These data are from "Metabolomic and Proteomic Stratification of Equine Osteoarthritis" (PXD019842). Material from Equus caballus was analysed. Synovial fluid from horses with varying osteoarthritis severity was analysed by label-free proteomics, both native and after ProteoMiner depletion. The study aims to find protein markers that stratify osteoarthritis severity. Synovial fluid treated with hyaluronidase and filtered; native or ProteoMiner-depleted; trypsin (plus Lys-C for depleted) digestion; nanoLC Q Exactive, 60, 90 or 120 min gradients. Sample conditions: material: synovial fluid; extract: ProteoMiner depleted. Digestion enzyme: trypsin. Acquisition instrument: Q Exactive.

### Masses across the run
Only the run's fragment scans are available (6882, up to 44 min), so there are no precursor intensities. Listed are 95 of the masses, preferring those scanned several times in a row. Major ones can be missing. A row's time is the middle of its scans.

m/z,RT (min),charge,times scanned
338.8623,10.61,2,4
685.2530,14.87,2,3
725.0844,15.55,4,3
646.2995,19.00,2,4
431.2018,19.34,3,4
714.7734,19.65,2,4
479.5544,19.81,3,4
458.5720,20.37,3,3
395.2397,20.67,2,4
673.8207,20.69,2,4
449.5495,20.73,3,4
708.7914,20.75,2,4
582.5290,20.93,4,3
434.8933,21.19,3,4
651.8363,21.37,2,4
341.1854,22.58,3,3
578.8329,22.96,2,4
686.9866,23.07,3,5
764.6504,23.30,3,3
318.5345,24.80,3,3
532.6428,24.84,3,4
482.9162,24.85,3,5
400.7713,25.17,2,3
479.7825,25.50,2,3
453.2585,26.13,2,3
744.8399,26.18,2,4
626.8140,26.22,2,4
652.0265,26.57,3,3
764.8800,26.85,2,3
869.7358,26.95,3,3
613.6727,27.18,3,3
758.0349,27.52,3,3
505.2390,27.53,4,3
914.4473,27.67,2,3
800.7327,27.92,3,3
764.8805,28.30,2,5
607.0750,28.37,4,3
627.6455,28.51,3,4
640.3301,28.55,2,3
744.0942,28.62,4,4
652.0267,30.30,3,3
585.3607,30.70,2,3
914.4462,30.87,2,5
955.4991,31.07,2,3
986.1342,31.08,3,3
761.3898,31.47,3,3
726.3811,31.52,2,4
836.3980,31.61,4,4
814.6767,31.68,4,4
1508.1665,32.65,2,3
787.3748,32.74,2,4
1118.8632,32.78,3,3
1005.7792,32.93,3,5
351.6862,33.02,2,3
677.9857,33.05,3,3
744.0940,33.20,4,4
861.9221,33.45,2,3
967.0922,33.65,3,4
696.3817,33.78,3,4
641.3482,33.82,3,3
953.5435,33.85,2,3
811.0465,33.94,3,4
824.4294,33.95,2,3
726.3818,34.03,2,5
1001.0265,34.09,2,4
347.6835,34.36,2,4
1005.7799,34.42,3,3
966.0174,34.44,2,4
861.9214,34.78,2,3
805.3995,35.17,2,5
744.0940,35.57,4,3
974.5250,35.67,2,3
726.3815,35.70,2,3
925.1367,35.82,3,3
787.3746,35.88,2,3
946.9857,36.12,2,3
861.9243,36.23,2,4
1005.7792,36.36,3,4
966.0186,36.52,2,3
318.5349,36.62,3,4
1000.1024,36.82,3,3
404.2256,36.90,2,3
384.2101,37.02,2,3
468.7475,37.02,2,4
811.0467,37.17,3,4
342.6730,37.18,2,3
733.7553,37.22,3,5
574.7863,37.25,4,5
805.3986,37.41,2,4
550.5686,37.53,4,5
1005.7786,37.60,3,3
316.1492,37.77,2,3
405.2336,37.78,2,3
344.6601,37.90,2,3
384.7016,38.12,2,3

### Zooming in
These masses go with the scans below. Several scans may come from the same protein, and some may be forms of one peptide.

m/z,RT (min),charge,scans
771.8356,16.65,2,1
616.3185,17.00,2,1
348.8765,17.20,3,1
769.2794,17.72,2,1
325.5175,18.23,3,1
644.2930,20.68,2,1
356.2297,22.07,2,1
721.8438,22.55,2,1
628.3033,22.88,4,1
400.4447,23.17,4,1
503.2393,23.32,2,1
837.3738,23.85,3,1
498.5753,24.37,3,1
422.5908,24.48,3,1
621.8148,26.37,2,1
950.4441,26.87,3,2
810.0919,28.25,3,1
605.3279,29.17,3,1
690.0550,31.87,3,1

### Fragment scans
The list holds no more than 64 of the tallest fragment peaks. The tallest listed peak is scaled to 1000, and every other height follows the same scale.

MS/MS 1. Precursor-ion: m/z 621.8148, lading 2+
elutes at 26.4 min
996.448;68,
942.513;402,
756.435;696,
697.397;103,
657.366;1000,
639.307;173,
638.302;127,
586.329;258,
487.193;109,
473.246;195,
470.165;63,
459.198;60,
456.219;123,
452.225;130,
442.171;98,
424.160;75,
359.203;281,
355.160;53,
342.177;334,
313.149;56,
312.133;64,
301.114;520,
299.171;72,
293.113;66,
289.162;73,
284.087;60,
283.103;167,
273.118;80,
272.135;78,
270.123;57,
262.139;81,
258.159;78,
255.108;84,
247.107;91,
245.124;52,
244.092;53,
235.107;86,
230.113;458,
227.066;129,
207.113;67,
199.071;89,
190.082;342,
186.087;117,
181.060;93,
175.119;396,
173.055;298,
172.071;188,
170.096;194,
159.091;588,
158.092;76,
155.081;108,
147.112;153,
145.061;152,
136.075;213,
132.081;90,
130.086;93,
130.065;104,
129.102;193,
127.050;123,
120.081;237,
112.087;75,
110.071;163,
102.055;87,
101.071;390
Top hit: N[Deamidated]GQWVALNPSR
Conf.: probable
Peaks accounted for:
996.448;68 (?),
942.513;402 (y8),
756.435;696 (y7),
697.397;103 (?),
657.366;1000 (y6),
639.307;173 (?),
638.302;127 (?),
586.329;258 (y5),
487.193;109 (b4),
473.246;195 (y4),
470.165;63 (b4-NH3),
459.198;60 (a4),
456.219;123 (y4-NH3),
452.225;130 (?),
442.171;98 (?),
424.160;75 (?),
359.203;281 (y3),
355.160;53 (?),
342.177;334 (y3-NH3),
313.149;56 (?),
312.133;64 (?),
301.114;520 (b3),
299.171;72 (int ALN),
293.113;66 (?),
289.162;73 (?),
284.087;60 (b3-NH3),
283.103;167 (b3-H2O),
273.118;80 (a3),
272.135;78 (?),
270.123;57 (?),
262.139;81 (?),
258.159;78 (?),
255.108;84 (?),
247.107;91 (?),
245.124;52 (y2-NH3),
244.092;53 (?),
235.107;86 (?),
230.113;458 (?),
227.066;129 (?),
207.113;67 (?),
199.071;89 (?),
190.082;342 (?),
186.087;117 (int GQ),
181.060;93 (?),
175.119;396 (y1),
173.055;298 (b2),
172.071;188 (?),
170.096;194 (?),
159.091;588 (imm W),
158.092;76 (y1-NH3),
155.081;108 (?),
147.112;153 (?),
145.061;152 (a2),
136.075;213 (?),
132.081;90 (?),
130.086;93 (?),
130.065;104 (?),
129.102;193 (?),
127.050;123 (?),
120.081;237 (?),
112.087;75 (imm R-NH3),
110.071;163 (?),
102.055;87 (?),
101.071;390 (imm Q)

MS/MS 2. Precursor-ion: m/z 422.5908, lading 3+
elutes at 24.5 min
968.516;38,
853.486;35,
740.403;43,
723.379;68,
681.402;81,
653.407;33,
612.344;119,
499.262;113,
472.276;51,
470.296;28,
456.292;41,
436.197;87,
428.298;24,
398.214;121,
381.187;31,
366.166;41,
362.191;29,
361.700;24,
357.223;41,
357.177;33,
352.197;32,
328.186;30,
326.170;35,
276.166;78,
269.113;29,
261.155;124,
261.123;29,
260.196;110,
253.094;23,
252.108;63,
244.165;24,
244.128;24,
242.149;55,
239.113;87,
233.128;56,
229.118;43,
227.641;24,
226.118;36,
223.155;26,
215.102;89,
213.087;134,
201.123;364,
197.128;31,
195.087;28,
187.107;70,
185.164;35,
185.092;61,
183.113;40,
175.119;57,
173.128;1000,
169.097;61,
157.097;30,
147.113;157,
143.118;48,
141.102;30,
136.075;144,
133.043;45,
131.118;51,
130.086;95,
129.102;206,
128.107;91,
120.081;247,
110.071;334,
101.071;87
Top hit: LSRVPAGLPDLK
Conf.: confident
Peaks accounted for:
968.516;38 (?),
853.486;35 (?),
740.403;43 (?),
723.379;68 (?),
681.402;81 (b7),
653.407;33 (a7),
612.344;119 (?),
499.262;113 (?),
472.276;51 (y4),
470.296;28 (?),
456.292;41 (b4),
436.197;87 (?),
428.298;24 (a4),
398.214;121 (?),
381.187;31 (?),
366.166;41 (?),
362.191;29 (?),
361.700;24 (?),
357.223;41 (b3),
357.177;33 (?),
352.197;32 (?),
328.186;30 (?),
326.170;35 (int LPD),
276.166;78 (?),
269.113;29 (?),
261.155;124 (?),
261.123;29 (?),
260.196;110 (y2),
253.094;23 (?),
252.108;63 (?),
244.165;24 (?),
244.128;24 (?),
242.149;55 (int AGL),
239.113;87 (?),
233.128;56 (?),
229.118;43 (?),
227.641;24 (?),
226.118;36 (int PAG),
223.155;26 (?),
215.102;89 (?),
213.087;134 (?),
201.123;364 (b2),
197.128;31 (?),
195.087;28 (?),
187.107;70 (?),
185.164;35 (?),
185.092;61 (?),
183.113;40 (b2-H2O),
175.119;57 (?),
173.128;1000 (a2),
169.097;61 (?),
157.097;30 (?),
147.113;157 (y1),
143.118;48 (?),
141.102;30 (?),
136.075;144 (?),
133.043;45 (?),
131.118;51 (?),
130.086;95 (y1-NH3),
129.102;206 (y1-H2O),
128.107;91 (?),
120.081;247 (?),
110.071;334 (?),
101.071;87 (?)
Apparently also in the isolation window: SLVDLQLTHNK (3+), giving y2 261.155, y3 398.214, y4 499.262, y5 612.344, y6 740.403, y7 853.486, y8 968.516

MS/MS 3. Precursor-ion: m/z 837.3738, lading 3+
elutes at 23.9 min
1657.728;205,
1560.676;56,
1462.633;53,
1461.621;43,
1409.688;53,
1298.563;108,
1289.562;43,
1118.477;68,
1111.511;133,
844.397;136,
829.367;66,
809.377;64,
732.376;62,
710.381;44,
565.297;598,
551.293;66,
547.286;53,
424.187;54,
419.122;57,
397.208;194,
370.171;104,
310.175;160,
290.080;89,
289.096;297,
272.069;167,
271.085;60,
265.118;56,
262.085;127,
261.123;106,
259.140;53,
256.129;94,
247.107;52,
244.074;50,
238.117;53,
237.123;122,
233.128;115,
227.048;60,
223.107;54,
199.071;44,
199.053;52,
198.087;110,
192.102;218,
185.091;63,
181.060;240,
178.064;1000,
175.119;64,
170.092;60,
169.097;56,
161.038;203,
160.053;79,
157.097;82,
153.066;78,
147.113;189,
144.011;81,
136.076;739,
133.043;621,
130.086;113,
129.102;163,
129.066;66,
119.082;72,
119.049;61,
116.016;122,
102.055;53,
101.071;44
Top hit: C[Carbamidomethyl]QPSGQWEEPRITC[Carbamidomethyl]TDPASYK
Conf.: probable
Peaks accounted for:
1657.728;205 (?),
1560.676;56 (?),
1462.633;53 (?),
1461.621;43 (?),
1409.688;53 (?),
1298.563;108 (?),
1289.562;43 (?),
1118.477;68 (?),
1111.511;133 (y19^2),
844.397;136 (?),
829.367;66 (?),
809.377;64 (?),
732.376;62 (?),
710.381;44 (?),
565.297;598 (y5),
551.293;66 (?),
547.286;53 (y5-H2O),
424.187;54 (?),
419.122;57 (?),
397.208;194 (y3),
370.171;104 (int QPSG),
310.175;160 (y2),
290.080;89 (?),
289.096;297 (b2),
272.069;167 (b2-NH3),
271.085;60 (b2-H2O),
265.118;56 (?),
262.085;127 (?),
261.123;106 (?),
259.140;53 (?),
256.129;94 (int PAS),
247.107;52 (?),
244.074;50 (?),
238.117;53 (int PAS-H2O),
237.123;122 (?),
233.128;115 (?),
227.048;60 (?),
223.107;54 (?),
199.071;44 (?),
199.053;52 (?),
198.087;110 (?),
192.102;218 (?),
185.091;63 (?),
181.060;240 (?),
178.064;1000 (?),
175.119;64 (?),
170.092;60 (?),
169.097;56 (?),
161.038;203 (?),
160.053;79 (?),
157.097;82 (?),
153.066;78 (?),
147.113;189 (y1),
144.011;81 (?),
136.076;739 (imm Y),
133.043;621 (a1),
130.086;113 (y1-NH3),
129.102;163 (y1-H2O),
129.066;66 (?),
119.082;72 (?),
119.049;61 (?),
116.016;122 (?),
102.055;53 (imm E),
101.071;44 (imm Q)

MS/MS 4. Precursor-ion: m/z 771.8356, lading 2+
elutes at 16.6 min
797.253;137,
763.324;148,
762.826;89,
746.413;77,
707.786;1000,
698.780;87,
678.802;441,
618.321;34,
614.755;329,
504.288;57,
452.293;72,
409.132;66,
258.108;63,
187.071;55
Top hit: ADAEGESDLENSRK + a sodium ion in place of a proton (+21.982 Da) (site open)
Conf.: possible
Peaks accounted for:
797.253;137 (b8),
763.324;148 (precursor-NH3^2),
762.826;89 (precursor-H2O^2),
746.413;77 (y6),
707.786;1000 (?),
698.780;87 (b13^2),
678.802;441 (y12^2),
618.321;34 (?),
614.755;329 (?),
504.288;57 (y4),
452.293;72 (?),
409.132;66 (b4),
258.108;63 (b3),
187.071;55 (b2)

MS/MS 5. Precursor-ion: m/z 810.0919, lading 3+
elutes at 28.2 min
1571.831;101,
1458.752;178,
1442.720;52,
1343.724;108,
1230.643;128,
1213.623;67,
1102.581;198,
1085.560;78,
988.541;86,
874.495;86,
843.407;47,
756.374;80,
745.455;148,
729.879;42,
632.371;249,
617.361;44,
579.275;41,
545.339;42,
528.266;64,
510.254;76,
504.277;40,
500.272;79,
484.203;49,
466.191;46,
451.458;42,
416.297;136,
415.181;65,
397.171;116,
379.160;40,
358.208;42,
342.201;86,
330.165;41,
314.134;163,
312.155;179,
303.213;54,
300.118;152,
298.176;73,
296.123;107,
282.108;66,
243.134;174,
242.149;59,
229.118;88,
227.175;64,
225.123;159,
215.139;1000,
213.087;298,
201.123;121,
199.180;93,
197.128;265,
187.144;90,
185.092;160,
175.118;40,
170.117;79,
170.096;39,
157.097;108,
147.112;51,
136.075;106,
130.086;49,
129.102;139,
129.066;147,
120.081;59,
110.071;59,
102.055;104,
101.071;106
Top hit: EISPDTTLLDLQNNEISELRK
Conf.: confident
Peaks accounted for:
1571.831;101 (y13),
1458.752;178 (y12),
1442.720;52 (?),
1343.724;108 (y11),
1230.643;128 (y10),
1213.623;67 (y10-NH3),
1102.581;198 (y9),
1085.560;78 (y9-NH3),
988.541;86 (y8),
874.495;86 (y7),
843.407;47 (?),
756.374;80 (?),
745.455;148 (y6),
729.879;42 (y12^2),
632.371;249 (y5),
617.361;44 (?),
579.275;41 (?),
545.339;42 (y4),
528.266;64 (int PDTTL),
510.254;76 (?),
504.277;40 (?),
500.272;79 (?),
484.203;49 (?),
466.191;46 (?),
451.458;42 (?),
416.297;136 (y3),
415.181;65 (int PDTT),
397.171;116 (?),
379.160;40 (?),
358.208;42 (?),
342.201;86 (int LLD),
330.165;41 (b3),
314.134;163 (int PDT),
312.155;179 (b3-H2O),
303.213;54 (y2),
300.118;152 (int SPD),
298.176;73 (int ISP),
296.123;107 (int PDT-H2O),
282.108;66 (int SPD-H2O),
243.134;174 (b2),
242.149;59 (int LQ),
229.118;88 (int LD),
227.175;64 (int LL),
225.123;159 (b2-H2O),
215.139;1000 (a2),
213.087;298 (int PD),
201.123;121 (int IS),
199.180;93 (int LL-CO),
197.128;265 (?),
187.144;90 (?),
185.092;160 (int SP),
175.118;40 (?),
170.117;79 (?),
170.096;39 (?),
157.097;108 (int SP-CO),
147.112;51 (y1),
136.075;106 (?),
130.086;49 (y1-NH3),
129.102;139 (y1-H2O),
129.066;147 (?),
120.081;59 (?),
110.071;59 (?),
102.055;104 (a1),
101.071;106 (imm Q)

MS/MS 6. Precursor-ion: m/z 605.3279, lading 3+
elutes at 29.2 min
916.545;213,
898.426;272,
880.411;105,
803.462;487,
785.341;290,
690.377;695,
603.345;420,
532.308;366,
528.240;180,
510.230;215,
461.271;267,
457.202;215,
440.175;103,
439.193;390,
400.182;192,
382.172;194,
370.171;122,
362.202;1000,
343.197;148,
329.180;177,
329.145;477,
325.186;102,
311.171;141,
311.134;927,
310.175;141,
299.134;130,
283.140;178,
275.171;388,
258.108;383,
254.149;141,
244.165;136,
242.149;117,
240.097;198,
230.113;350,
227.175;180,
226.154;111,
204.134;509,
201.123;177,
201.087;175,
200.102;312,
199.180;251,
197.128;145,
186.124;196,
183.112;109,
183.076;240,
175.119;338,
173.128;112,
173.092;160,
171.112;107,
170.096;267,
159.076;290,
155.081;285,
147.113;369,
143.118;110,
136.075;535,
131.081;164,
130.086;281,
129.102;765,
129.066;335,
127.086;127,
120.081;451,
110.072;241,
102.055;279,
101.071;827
Top hit: EAQAGAEQLLLSAAVSAGK
Conf.: confident
Peaks accounted for:
916.545;213 (y10),
898.426;272 (b9),
880.411;105 (b9-H2O),
803.462;487 (y9),
785.341;290 (b8),
690.377;695 (y8),
603.345;420 (y7),
532.308;366 (y6),
528.240;180 (b6),
510.230;215 (b6-H2O),
461.271;267 (y5),
457.202;215 (b5),
440.175;103 (b5-NH3),
439.193;390 (b5-H2O),
400.182;192 (b4),
382.172;194 (b4-H2O),
370.171;122 (?),
362.202;1000 (y4),
343.197;148 (int LSAA),
329.180;177 (int SAAV),
329.145;477 (b3),
325.186;102 (?),
311.171;141 (?),
311.134;927 (b3-H2O),
310.175;141 (?),
299.134;130 (?),
283.140;178 (?),
275.171;388 (y3),
258.108;383 (int EQ),
254.149;141 (?),
244.165;136 (?),
242.149;117 (int QL),
240.097;198 (int EQ-H2O),
230.113;350 (int SAA),
227.175;180 (int LL),
226.154;111 (?),
204.134;509 (y2),
201.123;177 (int LS),
201.087;175 (b2),
200.102;312 (int AQ),
199.180;251 (int LL-CO),
197.128;145 (?),
186.124;196 (y2-H2O),
183.112;109 (int LS-H2O),
183.076;240 (b2-H2O),
175.119;338 (?),
173.128;112 (int LS-CO),
173.092;160 (a2),
171.112;107 (int AV),
170.096;267 (?),
159.076;290 (int SA),
155.081;285 (?),
147.113;369 (y1),
143.118;110 (int AV-CO),
136.075;535 (?),
131.081;164 (int SA-CO),
130.086;281 (y1-NH3),
129.102;765 (y1-H2O),
129.066;335 (int AG),
127.086;127 (?),
120.081;451 (?),
110.072;241 (?),
102.055;279 (a1),
101.071;827 (imm Q)

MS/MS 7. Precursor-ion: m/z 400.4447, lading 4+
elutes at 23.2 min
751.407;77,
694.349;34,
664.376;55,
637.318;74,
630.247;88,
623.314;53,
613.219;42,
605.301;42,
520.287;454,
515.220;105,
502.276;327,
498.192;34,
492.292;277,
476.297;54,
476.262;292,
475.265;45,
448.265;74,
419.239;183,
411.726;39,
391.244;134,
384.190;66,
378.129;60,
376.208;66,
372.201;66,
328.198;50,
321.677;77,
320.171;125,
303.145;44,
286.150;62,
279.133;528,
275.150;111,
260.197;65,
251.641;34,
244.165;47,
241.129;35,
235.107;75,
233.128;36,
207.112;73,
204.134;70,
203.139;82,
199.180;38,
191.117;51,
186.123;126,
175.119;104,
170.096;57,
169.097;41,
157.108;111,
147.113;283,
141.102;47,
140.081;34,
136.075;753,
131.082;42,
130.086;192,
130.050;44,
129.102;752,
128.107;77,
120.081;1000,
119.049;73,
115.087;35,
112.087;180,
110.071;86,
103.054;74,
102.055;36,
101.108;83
Top hit: RENDDFASFRVDK
Conf.: confident
Peaks accounted for:
751.407;77 (y6),
694.349;34 (?),
664.376;55 (y5),
637.318;74 (?),
630.247;88 (b5),
623.314;53 (?),
613.219;42 (b5-NH3),
605.301;42 (?),
520.287;454 (?),
515.220;105 (b4),
502.276;327 (?),
498.192;34 (b4-NH3),
492.292;277 (?),
476.297;54 (?),
476.262;292 (?),
475.265;45 (?),
448.265;74 (?),
419.239;183 (?),
411.726;39 (y7^2),
391.244;134 (?),
384.190;66 (?),
378.129;60 (int DDF),
376.208;66 (y6^2),
372.201;66 (a3),
328.198;50 (?),
321.677;77 (?),
320.171;125 (?),
303.145;44 (?),
286.150;62 (b2),
279.133;528 (?),
275.150;111 (?),
260.197;65 (?),
251.641;34 (?),
244.165;47 (?),
241.129;35 (?),
235.107;75 (?),
233.128;36 (?),
207.112;73 (?),
204.134;70 (?),
203.139;82 (?),
199.180;38 (?),
191.117;51 (?),
186.123;126 (?),
175.119;104 (?),
170.096;57 (?),
169.097;41 (?),
157.108;111 (?),
147.113;283 (y1),
141.102;47 (?),
140.081;34 (?),
136.075;753 (?),
131.082;42 (?),
130.086;192 (y1-NH3),
130.050;44 (?),
129.102;752 (y1-H2O),
128.107;77 (?),
120.081;1000 (imm F),
119.049;73 (?),
115.087;35 (?),
112.087;180 (imm R-NH3),
110.071;86 (?),
103.054;74 (?),
102.055;36 (imm E),
101.108;83 (imm K)

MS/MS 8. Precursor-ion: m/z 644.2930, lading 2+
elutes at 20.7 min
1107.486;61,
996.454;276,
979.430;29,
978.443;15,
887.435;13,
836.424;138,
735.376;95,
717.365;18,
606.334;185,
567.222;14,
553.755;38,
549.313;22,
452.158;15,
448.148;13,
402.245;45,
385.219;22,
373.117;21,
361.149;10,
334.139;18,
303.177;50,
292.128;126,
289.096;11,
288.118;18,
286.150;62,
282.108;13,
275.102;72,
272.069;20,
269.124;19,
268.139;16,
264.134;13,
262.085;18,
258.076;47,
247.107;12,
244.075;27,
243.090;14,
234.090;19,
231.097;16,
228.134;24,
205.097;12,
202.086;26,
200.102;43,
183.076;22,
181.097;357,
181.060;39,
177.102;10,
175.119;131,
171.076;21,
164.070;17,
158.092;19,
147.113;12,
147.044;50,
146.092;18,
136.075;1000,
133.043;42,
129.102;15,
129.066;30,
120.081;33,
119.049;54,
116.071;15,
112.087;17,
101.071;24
Top hit: YQC[Carbamidomethyl]TEGFVQR
Conf.: confident
Peaks accounted for:
1107.486;61 (y9-NH3),
996.454;276 (y8),
979.430;29 (y8-NH3),
978.443;15 (y8-H2O),
887.435;13 (?),
836.424;138 (y7),
735.376;95 (y6),
717.365;18 (y6-H2O),
606.334;185 (y5),
567.222;14 (?),
553.755;38 (y9-H2O^2),
549.313;22 (y4),
452.158;15 (b3),
448.148;13 (int C[Carbamidomethyl]TEG),
402.245;45 (y3),
385.219;22 (y3-NH3),
373.117;21 (?),
361.149;10 (?),
334.139;18 (int EGF),
303.177;50 (y2),
292.128;126 (b2),
289.096;11 (int QC[Carbamidomethyl]),
288.118;18 (int TEG),
286.150;62 (y2-NH3),
282.108;13 (?),
275.102;72 (b2-NH3),
272.069;20 (?),
269.124;19 (?),
268.139;16 (?),
264.134;13 (a2),
262.085;18 (int C[Carbamidomethyl]T),
258.076;47 (?),
247.107;12 (?),
244.075;27 (int C[Carbamidomethyl]T-H2O),
243.090;14 (?),
234.090;19 (int C[Carbamidomethyl]T-CO),
231.097;16 (int TE),
228.134;24 (int VQ),
205.097;12 (int GF),
202.086;26 (?),
200.102;43 (?),
183.076;22 (?),
181.097;357 (?),
181.060;39 (?),
177.102;10 (int GF-CO),
175.119;131 (y1),
171.076;21 (?),
164.070;17 (?),
158.092;19 (y1-NH3),
147.113;12 (?),
147.044;50 (?),
146.092;18 (?),
136.075;1000 (imm Y),
133.043;42 (imm C(cam)),
129.102;15 (?),
129.066;30 (?),
120.081;33 (imm F),
119.049;54 (?),
116.071;15 (?),
112.087;17 (imm R-NH3),
101.071;24 (imm Q)

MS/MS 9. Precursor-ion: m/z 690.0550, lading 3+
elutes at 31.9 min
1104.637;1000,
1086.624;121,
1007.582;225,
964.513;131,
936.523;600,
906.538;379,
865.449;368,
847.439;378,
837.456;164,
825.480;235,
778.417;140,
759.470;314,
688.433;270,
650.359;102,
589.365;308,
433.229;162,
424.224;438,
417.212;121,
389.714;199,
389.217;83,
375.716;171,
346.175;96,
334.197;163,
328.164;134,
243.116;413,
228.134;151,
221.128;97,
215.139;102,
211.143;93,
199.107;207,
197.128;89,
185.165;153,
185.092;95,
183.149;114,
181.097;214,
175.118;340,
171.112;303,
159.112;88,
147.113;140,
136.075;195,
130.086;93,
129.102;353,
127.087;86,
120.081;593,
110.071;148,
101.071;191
Top hit: PLREPGQSVPTFAVTSLLR
Conf.: confident
Peaks accounted for:
1104.637;1000 (y10),
1086.624;121 (y10-H2O),
1007.582;225 (y9),
964.513;131 (b9),
936.523;600 (a9),
906.538;379 (y8),
865.449;368 (b8),
847.439;378 (b8-H2O),
837.456;164 (a8),
825.480;235 (?),
778.417;140 (b7),
759.470;314 (y7),
688.433;270 (y6),
650.359;102 (b6),
589.365;308 (y5),
433.229;162 (b8^2),
424.224;438 (b8-H2O^2),
417.212;121 (int PTFA),
389.714;199 (b7^2),
389.217;83 (?),
375.716;171 (?),
346.175;96 (int PTF),
334.197;163 (?),
328.164;134 (int PTF-H2O),
243.116;413 (?),
228.134;151 (?),
221.128;97 (?),
215.139;102 (?),
211.143;93 (b2),
199.107;207 (int PT),
197.128;89 (int VP),
185.165;153 (?),
185.092;95 (?),
183.149;114 (a2),
181.097;214 (int PT-H2O),
175.118;340 (y1),
171.112;303 (int AV),
159.112;88 (?),
147.113;140 (?),
136.075;195 (?),
130.086;93 (?),
129.102;353 (?),
127.087;86 (?),
120.081;593 (imm F),
110.071;148 (?),
101.071;191 (imm Q)

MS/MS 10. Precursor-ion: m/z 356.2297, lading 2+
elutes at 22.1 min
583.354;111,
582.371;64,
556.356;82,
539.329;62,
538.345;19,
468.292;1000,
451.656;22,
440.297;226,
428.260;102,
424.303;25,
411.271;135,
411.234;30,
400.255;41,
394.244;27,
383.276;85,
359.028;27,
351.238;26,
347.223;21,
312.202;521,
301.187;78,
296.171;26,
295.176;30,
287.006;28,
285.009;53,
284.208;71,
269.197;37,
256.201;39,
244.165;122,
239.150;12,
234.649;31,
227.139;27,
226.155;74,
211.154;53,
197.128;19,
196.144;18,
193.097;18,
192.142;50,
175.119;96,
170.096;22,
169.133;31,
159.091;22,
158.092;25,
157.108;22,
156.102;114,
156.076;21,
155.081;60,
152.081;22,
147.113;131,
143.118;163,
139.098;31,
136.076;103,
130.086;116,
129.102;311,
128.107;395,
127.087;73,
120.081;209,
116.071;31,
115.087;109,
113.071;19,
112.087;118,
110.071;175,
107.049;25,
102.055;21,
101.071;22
Top hit: PKGGKPK
Conf.: likely
Peaks accounted for:
583.354;111 (?),
582.371;64 (?),
556.356;82 (?),
539.329;62 (?),
538.345;19 (?),
468.292;1000 (b5),
451.656;22 (?),
440.297;226 (a5),
428.260;102 (?),
424.303;25 (?),
411.271;135 (y4-H2O),
411.234;30 (?),
400.255;41 (?),
394.244;27 (?),
383.276;85 (?),
359.028;27 (?),
351.238;26 (?),
347.223;21 (precursor-H2O^2),
312.202;521 (?),
301.187;78 (?),
296.171;26 (?),
295.176;30 (?),
287.006;28 (?),
285.009;53 (?),
284.208;71 (?),
269.197;37 (?),
256.201;39 (?),
244.165;122 (y2),
239.150;12 (?),
234.649;31 (b5^2),
227.139;27 (y2-NH3),
226.155;74 (b2),
211.154;53 (?),
197.128;19 (?),
196.144;18 (?),
193.097;18 (?),
192.142;50 (?),
175.119;96 (?),
170.096;22 (?),
169.133;31 (?),
159.091;22 (?),
158.092;25 (?),
157.108;22 (?),
156.102;114 (?),
156.076;21 (?),
155.081;60 (?),
152.081;22 (?),
147.113;131 (y1),
143.118;163 (?),
139.098;31 (?),
136.076;103 (?),
130.086;116 (y1-NH3),
129.102;311 (y1-H2O),
128.107;395 (?),
127.087;73 (?),
120.081;209 (?),
116.071;31 (?),
115.087;109 (?),
113.071;19 (?),
112.087;118 (?),
110.071;175 (?),
107.049;25 (?),
102.055;21 (?),
101.071;22 (?)

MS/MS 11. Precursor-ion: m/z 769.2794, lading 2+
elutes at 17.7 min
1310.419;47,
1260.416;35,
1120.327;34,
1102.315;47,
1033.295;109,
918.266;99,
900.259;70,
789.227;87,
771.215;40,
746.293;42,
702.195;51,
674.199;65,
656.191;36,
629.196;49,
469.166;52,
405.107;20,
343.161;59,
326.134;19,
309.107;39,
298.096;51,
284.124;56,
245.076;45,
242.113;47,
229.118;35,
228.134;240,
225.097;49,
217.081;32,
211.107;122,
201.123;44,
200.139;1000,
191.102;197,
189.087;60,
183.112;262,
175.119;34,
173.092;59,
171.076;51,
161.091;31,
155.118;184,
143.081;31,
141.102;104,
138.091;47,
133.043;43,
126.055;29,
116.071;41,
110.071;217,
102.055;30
Top hit: NLDEC[Carbamidomethyl]C[Carbamidomethyl]HSEDSTA
Conf.: likely
Peaks accounted for:
1310.419;47 (y11),
1260.416;35 (b10),
1120.327;34 (?),
1102.315;47 (?),
1033.295;109 (?),
918.266;99 (?),
900.259;70 (?),
789.227;87 (?),
771.215;40 (?),
746.293;42 (y7),
702.195;51 (?),
674.199;65 (?),
656.191;36 (?),
629.196;49 (?),
469.166;52 (int HSED),
405.107;20 (int DEC[Carbamidomethyl]),
343.161;59 (b3),
326.134;19 (b3-NH3),
309.107;39 (?),
298.096;51 (int C[Carbamidomethyl]H),
284.124;56 (?),
245.076;45 (int DE),
242.113;47 (?),
229.118;35 (int LD),
228.134;240 (b2),
225.097;49 (int HS),
217.081;32 (int SE),
211.107;122 (b2-NH3),
201.123;44 (int LD-CO),
200.139;1000 (a2),
191.102;197 (y2),
189.087;60 (int ST),
183.112;262 (?),
175.119;34 (?),
173.092;59 (y2-H2O),
171.076;51 (int ST-H2O),
161.091;31 (int ST-CO),
155.118;184 (?),
143.081;31 (?),
141.102;104 (?),
138.091;47 (?),
133.043;43 (imm C(cam)),
126.055;29 (?),
116.071;41 (?),
110.071;217 (imm H),
102.055;30 (imm E)

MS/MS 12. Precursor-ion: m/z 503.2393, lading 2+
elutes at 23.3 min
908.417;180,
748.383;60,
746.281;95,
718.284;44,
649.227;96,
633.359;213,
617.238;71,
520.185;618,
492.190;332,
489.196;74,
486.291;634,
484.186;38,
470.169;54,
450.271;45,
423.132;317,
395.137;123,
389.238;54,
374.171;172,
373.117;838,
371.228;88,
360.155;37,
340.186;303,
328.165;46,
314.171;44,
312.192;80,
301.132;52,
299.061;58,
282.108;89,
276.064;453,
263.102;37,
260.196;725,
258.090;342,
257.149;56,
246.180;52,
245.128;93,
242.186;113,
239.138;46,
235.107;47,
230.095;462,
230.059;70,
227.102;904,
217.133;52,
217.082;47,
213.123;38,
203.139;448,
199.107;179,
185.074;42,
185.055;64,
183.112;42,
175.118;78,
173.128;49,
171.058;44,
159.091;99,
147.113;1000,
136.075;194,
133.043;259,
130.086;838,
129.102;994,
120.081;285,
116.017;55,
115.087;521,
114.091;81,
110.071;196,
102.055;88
Top hit: PC[Carbamidomethyl]DFPEIK
Conf.: confident
Peaks accounted for:
908.417;180 (y7),
748.383;60 (y6),
746.281;95 (b6),
718.284;44 (a6),
649.227;96 (?),
633.359;213 (y5),
617.238;71 (b5),
520.185;618 (b4),
492.190;332 (a4),
489.196;74 (int DFPE),
486.291;634 (y4),
484.186;38 (?),
470.169;54 (?),
450.271;45 (?),
423.132;317 (int C[Carbamidomethyl]DF),
395.137;123 (?),
389.238;54 (y3),
374.171;172 (int FPE),
373.117;838 (b3),
371.228;88 (y3-H2O),
360.155;37 (int DFP),
340.186;303 (int PEI),
328.165;46 (?),
314.171;44 (?),
312.192;80 (?),
301.132;52 (?),
299.061;58 (?),
282.108;89 (?),
276.064;453 (int C[Carbamidomethyl]D),
263.102;37 (int DF),
260.196;725 (y2),
258.090;342 (b2),
257.149;56 (?),
246.180;52 (?),
245.128;93 (int FP),
242.186;113 (y2-H2O),
239.138;46 (?),
235.107;47 (int DF-CO),
230.095;462 (a2),
230.059;70 (?),
227.102;904 (int PE),
217.133;52 (int FP-CO),
217.082;47 (?),
213.123;38 (?),
203.139;448 (?),
199.107;179 (int PE-CO),
185.074;42 (?),
185.055;64 (?),
183.112;42 (?),
175.118;78 (?),
173.128;49 (?),
171.058;44 (?),
159.091;99 (?),
147.113;1000 (y1),
136.075;194 (?),
133.043;259 (imm C(cam)),
130.086;838 (y1-NH3),
129.102;994 (y1-H2O),
120.081;285 (imm F),
116.017;55 (?),
115.087;521 (?),
114.091;81 (?),
110.071;196 (?),
102.055;88 (imm E)

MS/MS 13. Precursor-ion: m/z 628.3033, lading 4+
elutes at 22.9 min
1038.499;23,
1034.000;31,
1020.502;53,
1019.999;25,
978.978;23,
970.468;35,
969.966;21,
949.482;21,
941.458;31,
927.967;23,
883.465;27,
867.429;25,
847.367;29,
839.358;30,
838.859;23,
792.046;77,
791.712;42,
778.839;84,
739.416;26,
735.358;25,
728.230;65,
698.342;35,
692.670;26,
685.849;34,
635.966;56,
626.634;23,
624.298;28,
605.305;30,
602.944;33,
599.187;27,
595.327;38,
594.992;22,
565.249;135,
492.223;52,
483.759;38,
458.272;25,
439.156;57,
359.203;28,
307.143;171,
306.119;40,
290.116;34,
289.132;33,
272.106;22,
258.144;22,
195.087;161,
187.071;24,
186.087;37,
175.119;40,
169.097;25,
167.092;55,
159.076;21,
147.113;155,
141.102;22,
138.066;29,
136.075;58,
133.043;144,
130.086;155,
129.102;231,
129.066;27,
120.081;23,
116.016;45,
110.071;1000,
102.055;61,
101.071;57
Top hit: HGEDC[Carbamidomethyl]EPAVSRRPSDIVIGQC[Carbamidomethyl]K
Conf.: confident
Peaks accounted for:
1038.499;23 (b19^2),
1034.000;31 (?),
1020.502;53 (?),
1019.999;25 (?),
978.978;23 (?),
970.468;35 (?),
969.966;21 (?),
949.482;21 (?),
941.458;31 (?),
927.967;23 (?),
883.465;27 (y16-NH3^2),
867.429;25 (?),
847.367;29 (b15^2),
839.358;30 (b15-NH3^2 isotope),
838.859;23 (b15-NH3^2),
792.046;77 (y21^3 isotope),
791.712;42 (y21^3),
778.839;84 (?),
739.416;26 (?),
735.358;25 (b20^3),
728.230;65 (b6),
698.342;35 (?),
692.670;26 (b19^3),
685.849;34 (?),
635.966;56 (b17^3),
626.634;23 (?),
624.298;28 (?),
605.305;30 (y5),
602.944;33 (b16^3),
599.187;27 (b5),
595.327;38 (y16^3 isotope),
594.992;22 (y16^3),
565.249;135 (b15^3),
492.223;52 (y4),
483.759;38 (?),
458.272;25 (?),
439.156;57 (b4),
359.203;28 (?),
307.143;171 (y2),
306.119;40 (b3-H2O),
290.116;34 (y2-NH3),
289.132;33 (y2-H2O),
272.106;22 (?),
258.144;22 (int AVS),
195.087;161 (b2),
187.071;24 (int GE),
186.087;37 (int GQ),
175.119;40 (?),
169.097;25 (int PA),
167.092;55 (a2),
159.076;21 (int GE-CO),
147.113;155 (y1),
141.102;22 (int PA-CO),
138.066;29 (?),
136.075;58 (?),
133.043;144 (imm C(cam)),
130.086;155 (y1-NH3),
129.102;231 (y1-H2O),
129.066;27 (?),
120.081;23 (?),
116.016;45 (?),
110.071;1000 (imm H),
102.055;61 (imm E),
101.071;57 (imm Q)

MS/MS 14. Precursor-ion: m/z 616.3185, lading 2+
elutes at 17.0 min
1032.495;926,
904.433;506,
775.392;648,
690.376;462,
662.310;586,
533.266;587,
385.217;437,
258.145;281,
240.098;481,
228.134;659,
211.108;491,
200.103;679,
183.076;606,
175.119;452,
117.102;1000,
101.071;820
Top hit: AQKELEEQTR
Conf.: confident
Peaks accounted for:
1032.495;926 (?),
904.433;506 (y7),
775.392;648 (y6),
690.376;462 (?),
662.310;586 (y5),
533.266;587 (y4),
385.217;437 (?),
258.145;281 (int KE),
240.098;481 (?),
228.134;659 (?),
211.108;491 (?),
200.103;679 (b2),
183.076;606 (b2-NH3),
175.119;452 (y1),
117.102;1000 (?),
101.071;820 (imm Q)

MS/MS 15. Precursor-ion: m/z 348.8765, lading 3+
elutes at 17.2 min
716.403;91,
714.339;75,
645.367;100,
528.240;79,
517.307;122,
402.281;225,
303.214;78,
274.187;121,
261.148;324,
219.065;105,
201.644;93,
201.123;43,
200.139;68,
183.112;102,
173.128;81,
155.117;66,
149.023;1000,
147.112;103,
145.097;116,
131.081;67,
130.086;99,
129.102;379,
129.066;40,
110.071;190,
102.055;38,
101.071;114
Top hit: KVTAQDVRK
Conf.: confident
Peaks accounted for:
716.403;91 (y6),
714.339;75 (?),
645.367;100 (y5),
528.240;79 (?),
517.307;122 (y4),
402.281;225 (y3),
303.214;78 (y2),
274.187;121 (?),
261.148;324 (?),
219.065;105 (?),
201.644;93 (y3^2),
201.123;43 (?),
200.139;68 (?),
183.112;102 (?),
173.128;81 (?),
155.117;66 (?),
149.023;1000 (?),
147.112;103 (y1),
145.097;116 (?),
131.081;67 (?),
130.086;99 (y1-NH3),
129.102;379 (y1-H2O),
129.066;40 (?),
110.071;190 (?),
102.055;38 (?),
101.071;114 (imm Q)

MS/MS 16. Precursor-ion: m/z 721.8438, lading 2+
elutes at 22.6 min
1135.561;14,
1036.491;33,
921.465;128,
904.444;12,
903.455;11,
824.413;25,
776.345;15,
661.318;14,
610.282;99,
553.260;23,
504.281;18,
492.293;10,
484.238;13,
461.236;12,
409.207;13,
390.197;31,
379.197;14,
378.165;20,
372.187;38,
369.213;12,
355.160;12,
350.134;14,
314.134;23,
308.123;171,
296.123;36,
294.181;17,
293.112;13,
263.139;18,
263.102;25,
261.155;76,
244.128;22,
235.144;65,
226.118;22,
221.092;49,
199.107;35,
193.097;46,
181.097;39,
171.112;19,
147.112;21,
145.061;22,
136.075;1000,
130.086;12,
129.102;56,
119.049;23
Top hit: SGYVDPTIGYENK
Conf.: confident
Peaks accounted for:
1135.561;14 (y10),
1036.491;33 (y9),
921.465;128 (y8),
904.444;12 (y8-NH3),
903.455;11 (y8-H2O),
824.413;25 (y7),
776.345;15 (?),
661.318;14 (int PTIGYE),
610.282;99 (y5),
553.260;23 (y4),
504.281;18 (?),
492.293;10 (?),
484.238;13 (?),
461.236;12 (y8^2),
409.207;13 (?),
390.197;31 (y3),
379.197;14 (?),
378.165;20 (int YVD),
372.187;38 (y3-H2O),
369.213;12 (int PTIG),
355.160;12 (?),
350.134;14 (int GYE),
314.134;23 (int DPT),
308.123;171 (b3),
296.123;36 (int DPT-H2O),
294.181;17 (?),
293.112;13 (int YE),
263.139;18 (int YV),
263.102;25 (?),
261.155;76 (y2),
244.128;22 (y2-NH3),
235.144;65 (int YV-CO),
226.118;22 (?),
221.092;49 (int GY),
199.107;35 (int PT),
193.097;46 (int GY-CO),
181.097;39 (int PT-H2O),
171.112;19 (int IG),
147.112;21 (y1),
145.061;22 (b2),
136.075;1000 (imm Y),
130.086;12 (y1-NH3),
129.102;56 (y1-H2O),
119.049;23 (?)

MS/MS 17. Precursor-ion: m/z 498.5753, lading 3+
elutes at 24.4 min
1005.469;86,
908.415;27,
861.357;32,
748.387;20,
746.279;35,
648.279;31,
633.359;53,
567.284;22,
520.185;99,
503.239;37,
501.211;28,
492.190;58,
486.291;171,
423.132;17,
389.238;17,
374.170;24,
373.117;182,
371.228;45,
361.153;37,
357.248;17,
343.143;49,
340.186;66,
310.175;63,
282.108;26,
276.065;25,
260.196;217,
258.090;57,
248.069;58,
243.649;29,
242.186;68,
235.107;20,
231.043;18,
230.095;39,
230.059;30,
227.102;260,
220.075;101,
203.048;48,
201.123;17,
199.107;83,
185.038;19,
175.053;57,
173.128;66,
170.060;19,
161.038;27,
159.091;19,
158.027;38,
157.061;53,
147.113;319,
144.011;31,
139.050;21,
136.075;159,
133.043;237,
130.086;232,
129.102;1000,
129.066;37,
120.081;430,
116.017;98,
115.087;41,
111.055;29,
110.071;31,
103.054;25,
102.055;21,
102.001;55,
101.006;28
Compared with scan 12, this peptide measures about 488.24 Da heavier. Recurring here: scan 12's y1, y2, y3, y4, y5, y6 and y7. Shifted by that mass: scan 12's b3 to 861.357 (b7 here).
Top hit: C[Carbamidomethyl]SLKPC[Carbamidomethyl]DFPEIK
Conf.: confident
Peaks accounted for:
1005.469;86 (y8),
908.415;27 (y7),
861.357;32 (b7),
748.387;20 (y6),
746.279;35 (int PC[Carbamidomethyl]DFPE),
648.279;31 (?),
633.359;53 (y5),
567.284;22 (y9^2),
520.185;99 (int PC[Carbamidomethyl]DF),
503.239;37 (y8^2),
501.211;28 (int KPC[Carbamidomethyl]D),
492.190;58 (?),
486.291;171 (y4),
423.132;17 (int C[Carbamidomethyl]DF),
389.238;17 (y3),
374.170;24 (int FPE),
373.117;182 (int PC[Carbamidomethyl]D),
371.228;45 (y3-H2O),
361.153;37 (b3),
357.248;17 (?),
343.143;49 (b3-H2O),
340.186;66 (int PEI),
310.175;63 (?),
282.108;26 (?),
276.065;25 (int C[Carbamidomethyl]D),
260.196;217 (y2),
258.090;57 (int PC[Carbamidomethyl]),
248.069;58 (b2),
243.649;29 (y4^2),
242.186;68 (y2-H2O),
235.107;20 (?),
231.043;18 (?),
230.095;39 (int PC[Carbamidomethyl]-CO),
230.059;30 (b2-H2O),
227.102;260 (int PE),
220.075;101 (a2),
203.048;48 (?),
201.123;17 (int SL),
199.107;83 (int PE-CO),
185.038;19 (?),
175.053;57 (?),
173.128;66 (int SL-CO),
170.060;19 (?),
161.038;27 (?),
159.091;19 (?),
158.027;38 (?),
157.061;53 (?),
147.113;319 (y1),
144.011;31 (?),
139.050;21 (?),
136.075;159 (?),
133.043;237 (a1),
130.086;232 (y1-NH3),
129.102;1000 (y1-H2O),
129.066;37 (?),
120.081;430 (imm F),
116.017;98 (?),
115.087;41 (?),
111.055;29 (?),
110.071;31 (?),
103.054;25 (?),
102.055;21 (imm E),
102.001;55 (?),
101.006;28 (?)

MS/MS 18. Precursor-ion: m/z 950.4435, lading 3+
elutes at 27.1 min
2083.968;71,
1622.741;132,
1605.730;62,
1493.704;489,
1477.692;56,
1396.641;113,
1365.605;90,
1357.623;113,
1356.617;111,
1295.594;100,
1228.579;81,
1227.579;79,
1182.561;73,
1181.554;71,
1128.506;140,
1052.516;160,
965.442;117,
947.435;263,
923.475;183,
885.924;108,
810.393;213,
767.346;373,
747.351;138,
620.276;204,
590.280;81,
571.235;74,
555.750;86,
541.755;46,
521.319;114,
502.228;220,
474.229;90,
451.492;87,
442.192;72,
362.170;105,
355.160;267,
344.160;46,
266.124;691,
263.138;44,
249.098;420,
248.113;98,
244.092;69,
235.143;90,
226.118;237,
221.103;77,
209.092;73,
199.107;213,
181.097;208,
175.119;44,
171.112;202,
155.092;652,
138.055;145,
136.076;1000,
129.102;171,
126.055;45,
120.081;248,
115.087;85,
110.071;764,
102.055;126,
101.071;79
Top hit: HQPQEFPTYVEPTNEEIC[Carbamidomethyl]EAFRK
Conf.: confident
Peaks accounted for:
2083.968;71 (?),
1622.741;132 (y13),
1605.730;62 (y13-NH3),
1493.704;489 (y12),
1477.692;56 (?),
1396.641;113 (y11),
1365.605;90 (?),
1357.623;113 (b11 isotope),
1356.617;111 (b11),
1295.594;100 (y10),
1228.579;81 (b10 isotope),
1227.579;79 (b10),
1182.561;73 (y9 isotope),
1181.554;71 (y9),
1128.506;140 (b9),
1052.516;160 (y8),
965.442;117 (b8),
947.435;263 (b8-H2O),
923.475;183 (y7),
885.924;108 (?),
810.393;213 (y6),
767.346;373 (b6),
747.351;138 (y12^2),
620.276;204 (b5),
590.280;81 (int PTYVE),
571.235;74 (int PTNEE),
555.750;86 (b9-H2O^2),
541.755;46 (?),
521.319;114 (y4),
502.228;220 (int PQEF),
474.229;90 (b8-H2O^2),
451.492;87 (?),
442.192;72 (int EPTN),
362.170;105 (int PTY),
355.160;267 (int PQE),
344.160;46 (int PTY-H2O),
266.124;691 (b2),
263.138;44 (int YV),
249.098;420 (b2-NH3),
248.113;98 (b2-H2O),
244.092;69 (int NE),
235.143;90 (int YV-CO),
226.118;237 (int QP),
221.103;77 (?),
209.092;73 (?),
199.107;213 (int PT),
181.097;208 (int PT-H2O),
175.119;44 (?),
171.112;202 (int PT-CO),
155.092;652 (?),
138.055;145 (?),
136.076;1000 (imm Y),
129.102;171 (y1-H2O),
126.055;45 (?),
120.081;248 (imm F),
115.087;85 (?),
110.071;764 (imm H),
102.055;126 (imm E),
101.071;79 (imm Q)

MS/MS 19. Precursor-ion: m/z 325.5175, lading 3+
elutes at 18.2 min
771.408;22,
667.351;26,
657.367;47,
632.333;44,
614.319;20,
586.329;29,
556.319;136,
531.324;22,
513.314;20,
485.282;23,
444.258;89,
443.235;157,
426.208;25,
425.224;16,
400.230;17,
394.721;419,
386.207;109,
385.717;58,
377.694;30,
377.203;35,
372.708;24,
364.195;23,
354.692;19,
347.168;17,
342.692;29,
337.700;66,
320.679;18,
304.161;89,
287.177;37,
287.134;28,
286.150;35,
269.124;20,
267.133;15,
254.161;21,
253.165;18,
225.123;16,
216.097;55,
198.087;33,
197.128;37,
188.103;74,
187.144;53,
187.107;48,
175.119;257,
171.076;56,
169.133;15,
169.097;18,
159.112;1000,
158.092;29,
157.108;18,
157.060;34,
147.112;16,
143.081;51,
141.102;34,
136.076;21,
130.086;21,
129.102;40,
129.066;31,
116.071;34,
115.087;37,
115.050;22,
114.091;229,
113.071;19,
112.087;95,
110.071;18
Top hit: SVNTLRER
Conf.: confident
Peaks accounted for:
771.408;22 (y6-NH3),
667.351;26 (?),
657.367;47 (y5-NH3),
632.333;44 (?),
614.319;20 (?),
586.329;29 (?),
556.319;136 (y4-NH3),
531.324;22 (?),
513.314;20 (?),
485.282;23 (int NTLR),
444.258;89 (y7^2),
443.235;157 (y3-NH3),
426.208;25 (?),
425.224;16 (?),
400.230;17 (?),
394.721;419 (y6^2),
386.207;109 (y6-NH3^2),
385.717;58 (y6-H2O^2),
377.694;30 (?),
377.203;35 (?),
372.708;24 (?),
364.195;23 (?),
354.692;19 (?),
347.168;17 (?),
342.692;29 (?),
337.700;66 (y5^2),
320.679;18 (?),
304.161;89 (y2),
287.177;37 (y4^2),
287.134;28 (y2-NH3),
286.150;35 (y2-H2O),
269.124;20 (?),
267.133;15 (?),
254.161;21 (?),
253.165;18 (?),
225.123;16 (?),
216.097;55 (int NT),
198.087;33 (int NT-H2O),
197.128;37 (?),
188.103;74 (int NT-CO),
187.144;53 (?),
187.107;48 (b2),
175.119;257 (y1),
171.076;56 (?),
169.133;15 (?),
169.097;18 (b2-H2O),
159.112;1000 (a2),
158.092;29 (y1-NH3),
157.108;18 (y1-H2O),
157.060;34 (?),
147.112;16 (?),
143.081;51 (?),
141.102;34 (?),
136.076;21 (?),
130.086;21 (?),
129.102;40 (?),
129.066;31 (?),
116.071;34 (?),
115.087;37 (?),
115.050;22 (?),
114.091;229 (?),
113.071;19 (?),
112.087;95 (imm R-NH3),
110.071;18 (?)

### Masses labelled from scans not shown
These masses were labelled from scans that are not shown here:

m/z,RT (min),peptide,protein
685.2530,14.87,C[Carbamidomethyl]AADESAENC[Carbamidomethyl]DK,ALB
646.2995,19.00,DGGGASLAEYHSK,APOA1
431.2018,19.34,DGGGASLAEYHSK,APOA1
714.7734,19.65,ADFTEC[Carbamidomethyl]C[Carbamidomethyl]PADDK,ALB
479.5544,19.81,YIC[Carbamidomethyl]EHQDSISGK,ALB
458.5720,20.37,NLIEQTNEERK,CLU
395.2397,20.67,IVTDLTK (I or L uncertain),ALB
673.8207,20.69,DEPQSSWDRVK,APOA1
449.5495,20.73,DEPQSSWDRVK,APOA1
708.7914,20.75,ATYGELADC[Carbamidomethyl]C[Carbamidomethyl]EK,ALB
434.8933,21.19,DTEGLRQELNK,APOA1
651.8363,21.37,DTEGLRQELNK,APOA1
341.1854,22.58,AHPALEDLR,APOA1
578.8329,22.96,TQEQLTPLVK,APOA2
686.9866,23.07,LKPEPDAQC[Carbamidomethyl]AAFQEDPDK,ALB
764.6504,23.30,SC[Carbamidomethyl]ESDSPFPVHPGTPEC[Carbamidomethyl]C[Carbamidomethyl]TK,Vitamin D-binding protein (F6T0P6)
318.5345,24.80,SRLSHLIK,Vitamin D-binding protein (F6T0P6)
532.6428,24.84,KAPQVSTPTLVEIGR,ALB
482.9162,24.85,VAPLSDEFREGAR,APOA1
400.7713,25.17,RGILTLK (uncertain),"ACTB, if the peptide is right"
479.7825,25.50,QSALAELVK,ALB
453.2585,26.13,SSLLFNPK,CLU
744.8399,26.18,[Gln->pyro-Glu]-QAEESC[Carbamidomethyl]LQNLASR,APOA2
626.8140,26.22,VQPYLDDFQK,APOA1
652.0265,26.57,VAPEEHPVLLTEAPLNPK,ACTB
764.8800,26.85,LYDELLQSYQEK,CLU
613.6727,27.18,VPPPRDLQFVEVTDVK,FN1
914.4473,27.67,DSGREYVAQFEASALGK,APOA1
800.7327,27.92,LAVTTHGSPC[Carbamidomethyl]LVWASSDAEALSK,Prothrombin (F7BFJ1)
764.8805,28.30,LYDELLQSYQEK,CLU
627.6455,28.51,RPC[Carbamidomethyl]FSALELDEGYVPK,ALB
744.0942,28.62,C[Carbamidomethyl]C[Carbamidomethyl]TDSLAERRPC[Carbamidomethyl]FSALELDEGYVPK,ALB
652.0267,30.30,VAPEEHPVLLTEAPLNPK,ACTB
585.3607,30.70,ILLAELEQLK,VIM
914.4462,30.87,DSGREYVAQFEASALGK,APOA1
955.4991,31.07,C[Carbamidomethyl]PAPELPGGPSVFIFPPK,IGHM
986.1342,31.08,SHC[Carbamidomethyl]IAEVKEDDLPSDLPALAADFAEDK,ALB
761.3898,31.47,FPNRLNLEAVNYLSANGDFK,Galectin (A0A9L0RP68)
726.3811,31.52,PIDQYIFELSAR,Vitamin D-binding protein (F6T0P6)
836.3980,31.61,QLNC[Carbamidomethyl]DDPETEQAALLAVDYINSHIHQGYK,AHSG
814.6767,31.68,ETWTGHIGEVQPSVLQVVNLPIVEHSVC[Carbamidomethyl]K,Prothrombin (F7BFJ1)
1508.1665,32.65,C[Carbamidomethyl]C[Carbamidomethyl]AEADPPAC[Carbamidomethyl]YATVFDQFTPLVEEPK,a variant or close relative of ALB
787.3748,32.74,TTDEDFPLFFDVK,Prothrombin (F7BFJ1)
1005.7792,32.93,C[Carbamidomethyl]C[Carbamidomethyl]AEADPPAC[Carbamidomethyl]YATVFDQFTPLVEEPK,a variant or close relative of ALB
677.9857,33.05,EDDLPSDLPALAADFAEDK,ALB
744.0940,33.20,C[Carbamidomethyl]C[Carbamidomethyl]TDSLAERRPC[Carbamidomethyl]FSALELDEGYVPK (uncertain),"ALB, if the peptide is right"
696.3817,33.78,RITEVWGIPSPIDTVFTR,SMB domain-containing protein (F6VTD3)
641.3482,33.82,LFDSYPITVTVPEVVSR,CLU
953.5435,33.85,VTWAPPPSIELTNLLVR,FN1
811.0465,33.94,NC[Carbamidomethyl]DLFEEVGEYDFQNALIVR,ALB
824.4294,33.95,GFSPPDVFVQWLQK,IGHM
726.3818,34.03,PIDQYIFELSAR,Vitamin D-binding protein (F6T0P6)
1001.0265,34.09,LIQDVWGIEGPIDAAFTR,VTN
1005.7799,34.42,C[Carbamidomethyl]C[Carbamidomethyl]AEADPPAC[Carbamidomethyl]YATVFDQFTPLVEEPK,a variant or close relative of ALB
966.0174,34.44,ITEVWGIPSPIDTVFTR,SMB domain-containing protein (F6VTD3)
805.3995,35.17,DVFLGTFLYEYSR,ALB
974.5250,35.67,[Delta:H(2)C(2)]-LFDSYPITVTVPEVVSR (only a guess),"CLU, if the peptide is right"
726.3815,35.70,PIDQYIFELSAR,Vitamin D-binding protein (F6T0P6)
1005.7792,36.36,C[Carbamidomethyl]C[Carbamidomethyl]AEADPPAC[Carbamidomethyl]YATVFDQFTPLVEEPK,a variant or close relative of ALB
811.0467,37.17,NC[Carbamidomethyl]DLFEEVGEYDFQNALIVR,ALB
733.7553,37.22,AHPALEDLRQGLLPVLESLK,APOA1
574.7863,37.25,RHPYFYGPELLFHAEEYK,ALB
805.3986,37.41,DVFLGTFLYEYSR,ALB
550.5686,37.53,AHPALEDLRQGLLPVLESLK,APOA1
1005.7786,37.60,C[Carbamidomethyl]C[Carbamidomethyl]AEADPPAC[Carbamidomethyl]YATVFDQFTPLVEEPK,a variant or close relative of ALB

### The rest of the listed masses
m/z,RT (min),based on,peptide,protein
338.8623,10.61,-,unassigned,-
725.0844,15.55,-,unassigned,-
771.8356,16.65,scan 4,"ADAEGESDLENSRK, carrying a sodium ion in place of a proton (+21.982 Da) at an undetermined site (only a guess)","TLN1, if the peptide is right"
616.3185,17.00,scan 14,AQKELEEQTR,a variant or close relative of MSN
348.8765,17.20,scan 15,KVTAQDVRK,MSN
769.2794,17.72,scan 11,NLDEC[Carbamidomethyl]C[Carbamidomethyl]HSEDSTA (uncertain),"Vitamin D-binding protein (F6T0P6), if the peptide is right"
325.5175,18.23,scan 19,SVNTLRER,APOE
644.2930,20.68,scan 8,YQC[Carbamidomethyl]TEGFVQR,ACAN
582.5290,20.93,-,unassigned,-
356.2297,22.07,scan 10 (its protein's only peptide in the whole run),PKGGKPK (uncertain),"H1.12 linker histone, cluster member (A0A9L0TA84), if the peptide is right (rests on one peptide)"
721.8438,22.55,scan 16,SGYVDPTIGYENK,LGALS3BP
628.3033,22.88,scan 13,HGEDC[Carbamidomethyl]EPAVSRRPSDIVIGQC[Carbamidomethyl]K,hrg
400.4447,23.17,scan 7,RENDDFASFRVDK,hrg
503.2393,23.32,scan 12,PC[Carbamidomethyl]DFPEIK,CFH
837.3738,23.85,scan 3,C[Carbamidomethyl]QPSGQWEEPRITC[Carbamidomethyl]TDPASYK,ACAN
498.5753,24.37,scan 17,C[Carbamidomethyl]SLKPC[Carbamidomethyl]DFPEIK,CFH
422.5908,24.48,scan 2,LSRVPAGLPDLK,BGN
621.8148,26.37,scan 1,N[Deamidated]GQWVALNPSR,CFH
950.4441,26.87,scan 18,HQPQEFPTYVEPTNEEIC[Carbamidomethyl]EAFRK,Vitamin D-binding protein (F6T0P6)
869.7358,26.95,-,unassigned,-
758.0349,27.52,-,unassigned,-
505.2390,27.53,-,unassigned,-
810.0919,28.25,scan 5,EISPDTTLLDLQNNEISELRK,BGN
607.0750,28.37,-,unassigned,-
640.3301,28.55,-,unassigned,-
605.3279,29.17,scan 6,EAQAGAEQLLLSAAVSAGK,CHI3L1
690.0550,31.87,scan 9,PLREPGQSVPTFAVTSLLR,Ig-like domain-containing protein (A0A9L0SDG9)
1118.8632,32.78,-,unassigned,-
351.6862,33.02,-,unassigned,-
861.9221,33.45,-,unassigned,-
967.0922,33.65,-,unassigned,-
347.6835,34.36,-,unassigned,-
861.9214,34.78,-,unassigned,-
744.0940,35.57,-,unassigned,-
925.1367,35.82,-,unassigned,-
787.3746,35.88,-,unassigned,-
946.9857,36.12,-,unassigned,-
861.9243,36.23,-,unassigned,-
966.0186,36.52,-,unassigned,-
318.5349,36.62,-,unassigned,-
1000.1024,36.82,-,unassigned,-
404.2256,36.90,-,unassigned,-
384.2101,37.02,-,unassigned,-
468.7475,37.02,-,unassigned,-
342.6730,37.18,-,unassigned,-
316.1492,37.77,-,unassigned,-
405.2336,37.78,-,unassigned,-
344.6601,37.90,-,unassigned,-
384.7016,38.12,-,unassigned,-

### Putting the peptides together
- Scans 1, 12 and 17: 3 peptides of Complement factor H (CFH, F7E3H8). These scans cover residues 76-86 and 328-339 of its 1192 residues.
- Scans 2 and 5: 2 peptides of Biglycan (BGN, O46403). These scans cover residues 91-111 and 293-304 of its 372 residues.
- Scans 3 and 8: 2 peptides of Aggrecan core protein (ACAN, F7C3C6). These scans cover residues 2609-2618 and 2625-2645 of its 2665 residues.
- Scans 7 and 13: 2 peptides of Histidine-rich glycoprotein (hrg, A0A915VF08). These scans cover residues 88-109 and 170-182 of its 509 residues.
- Scans 14 and 15: 2 peptides of Moesin (MSN, A0A3Q2HM18) or of its close relatives.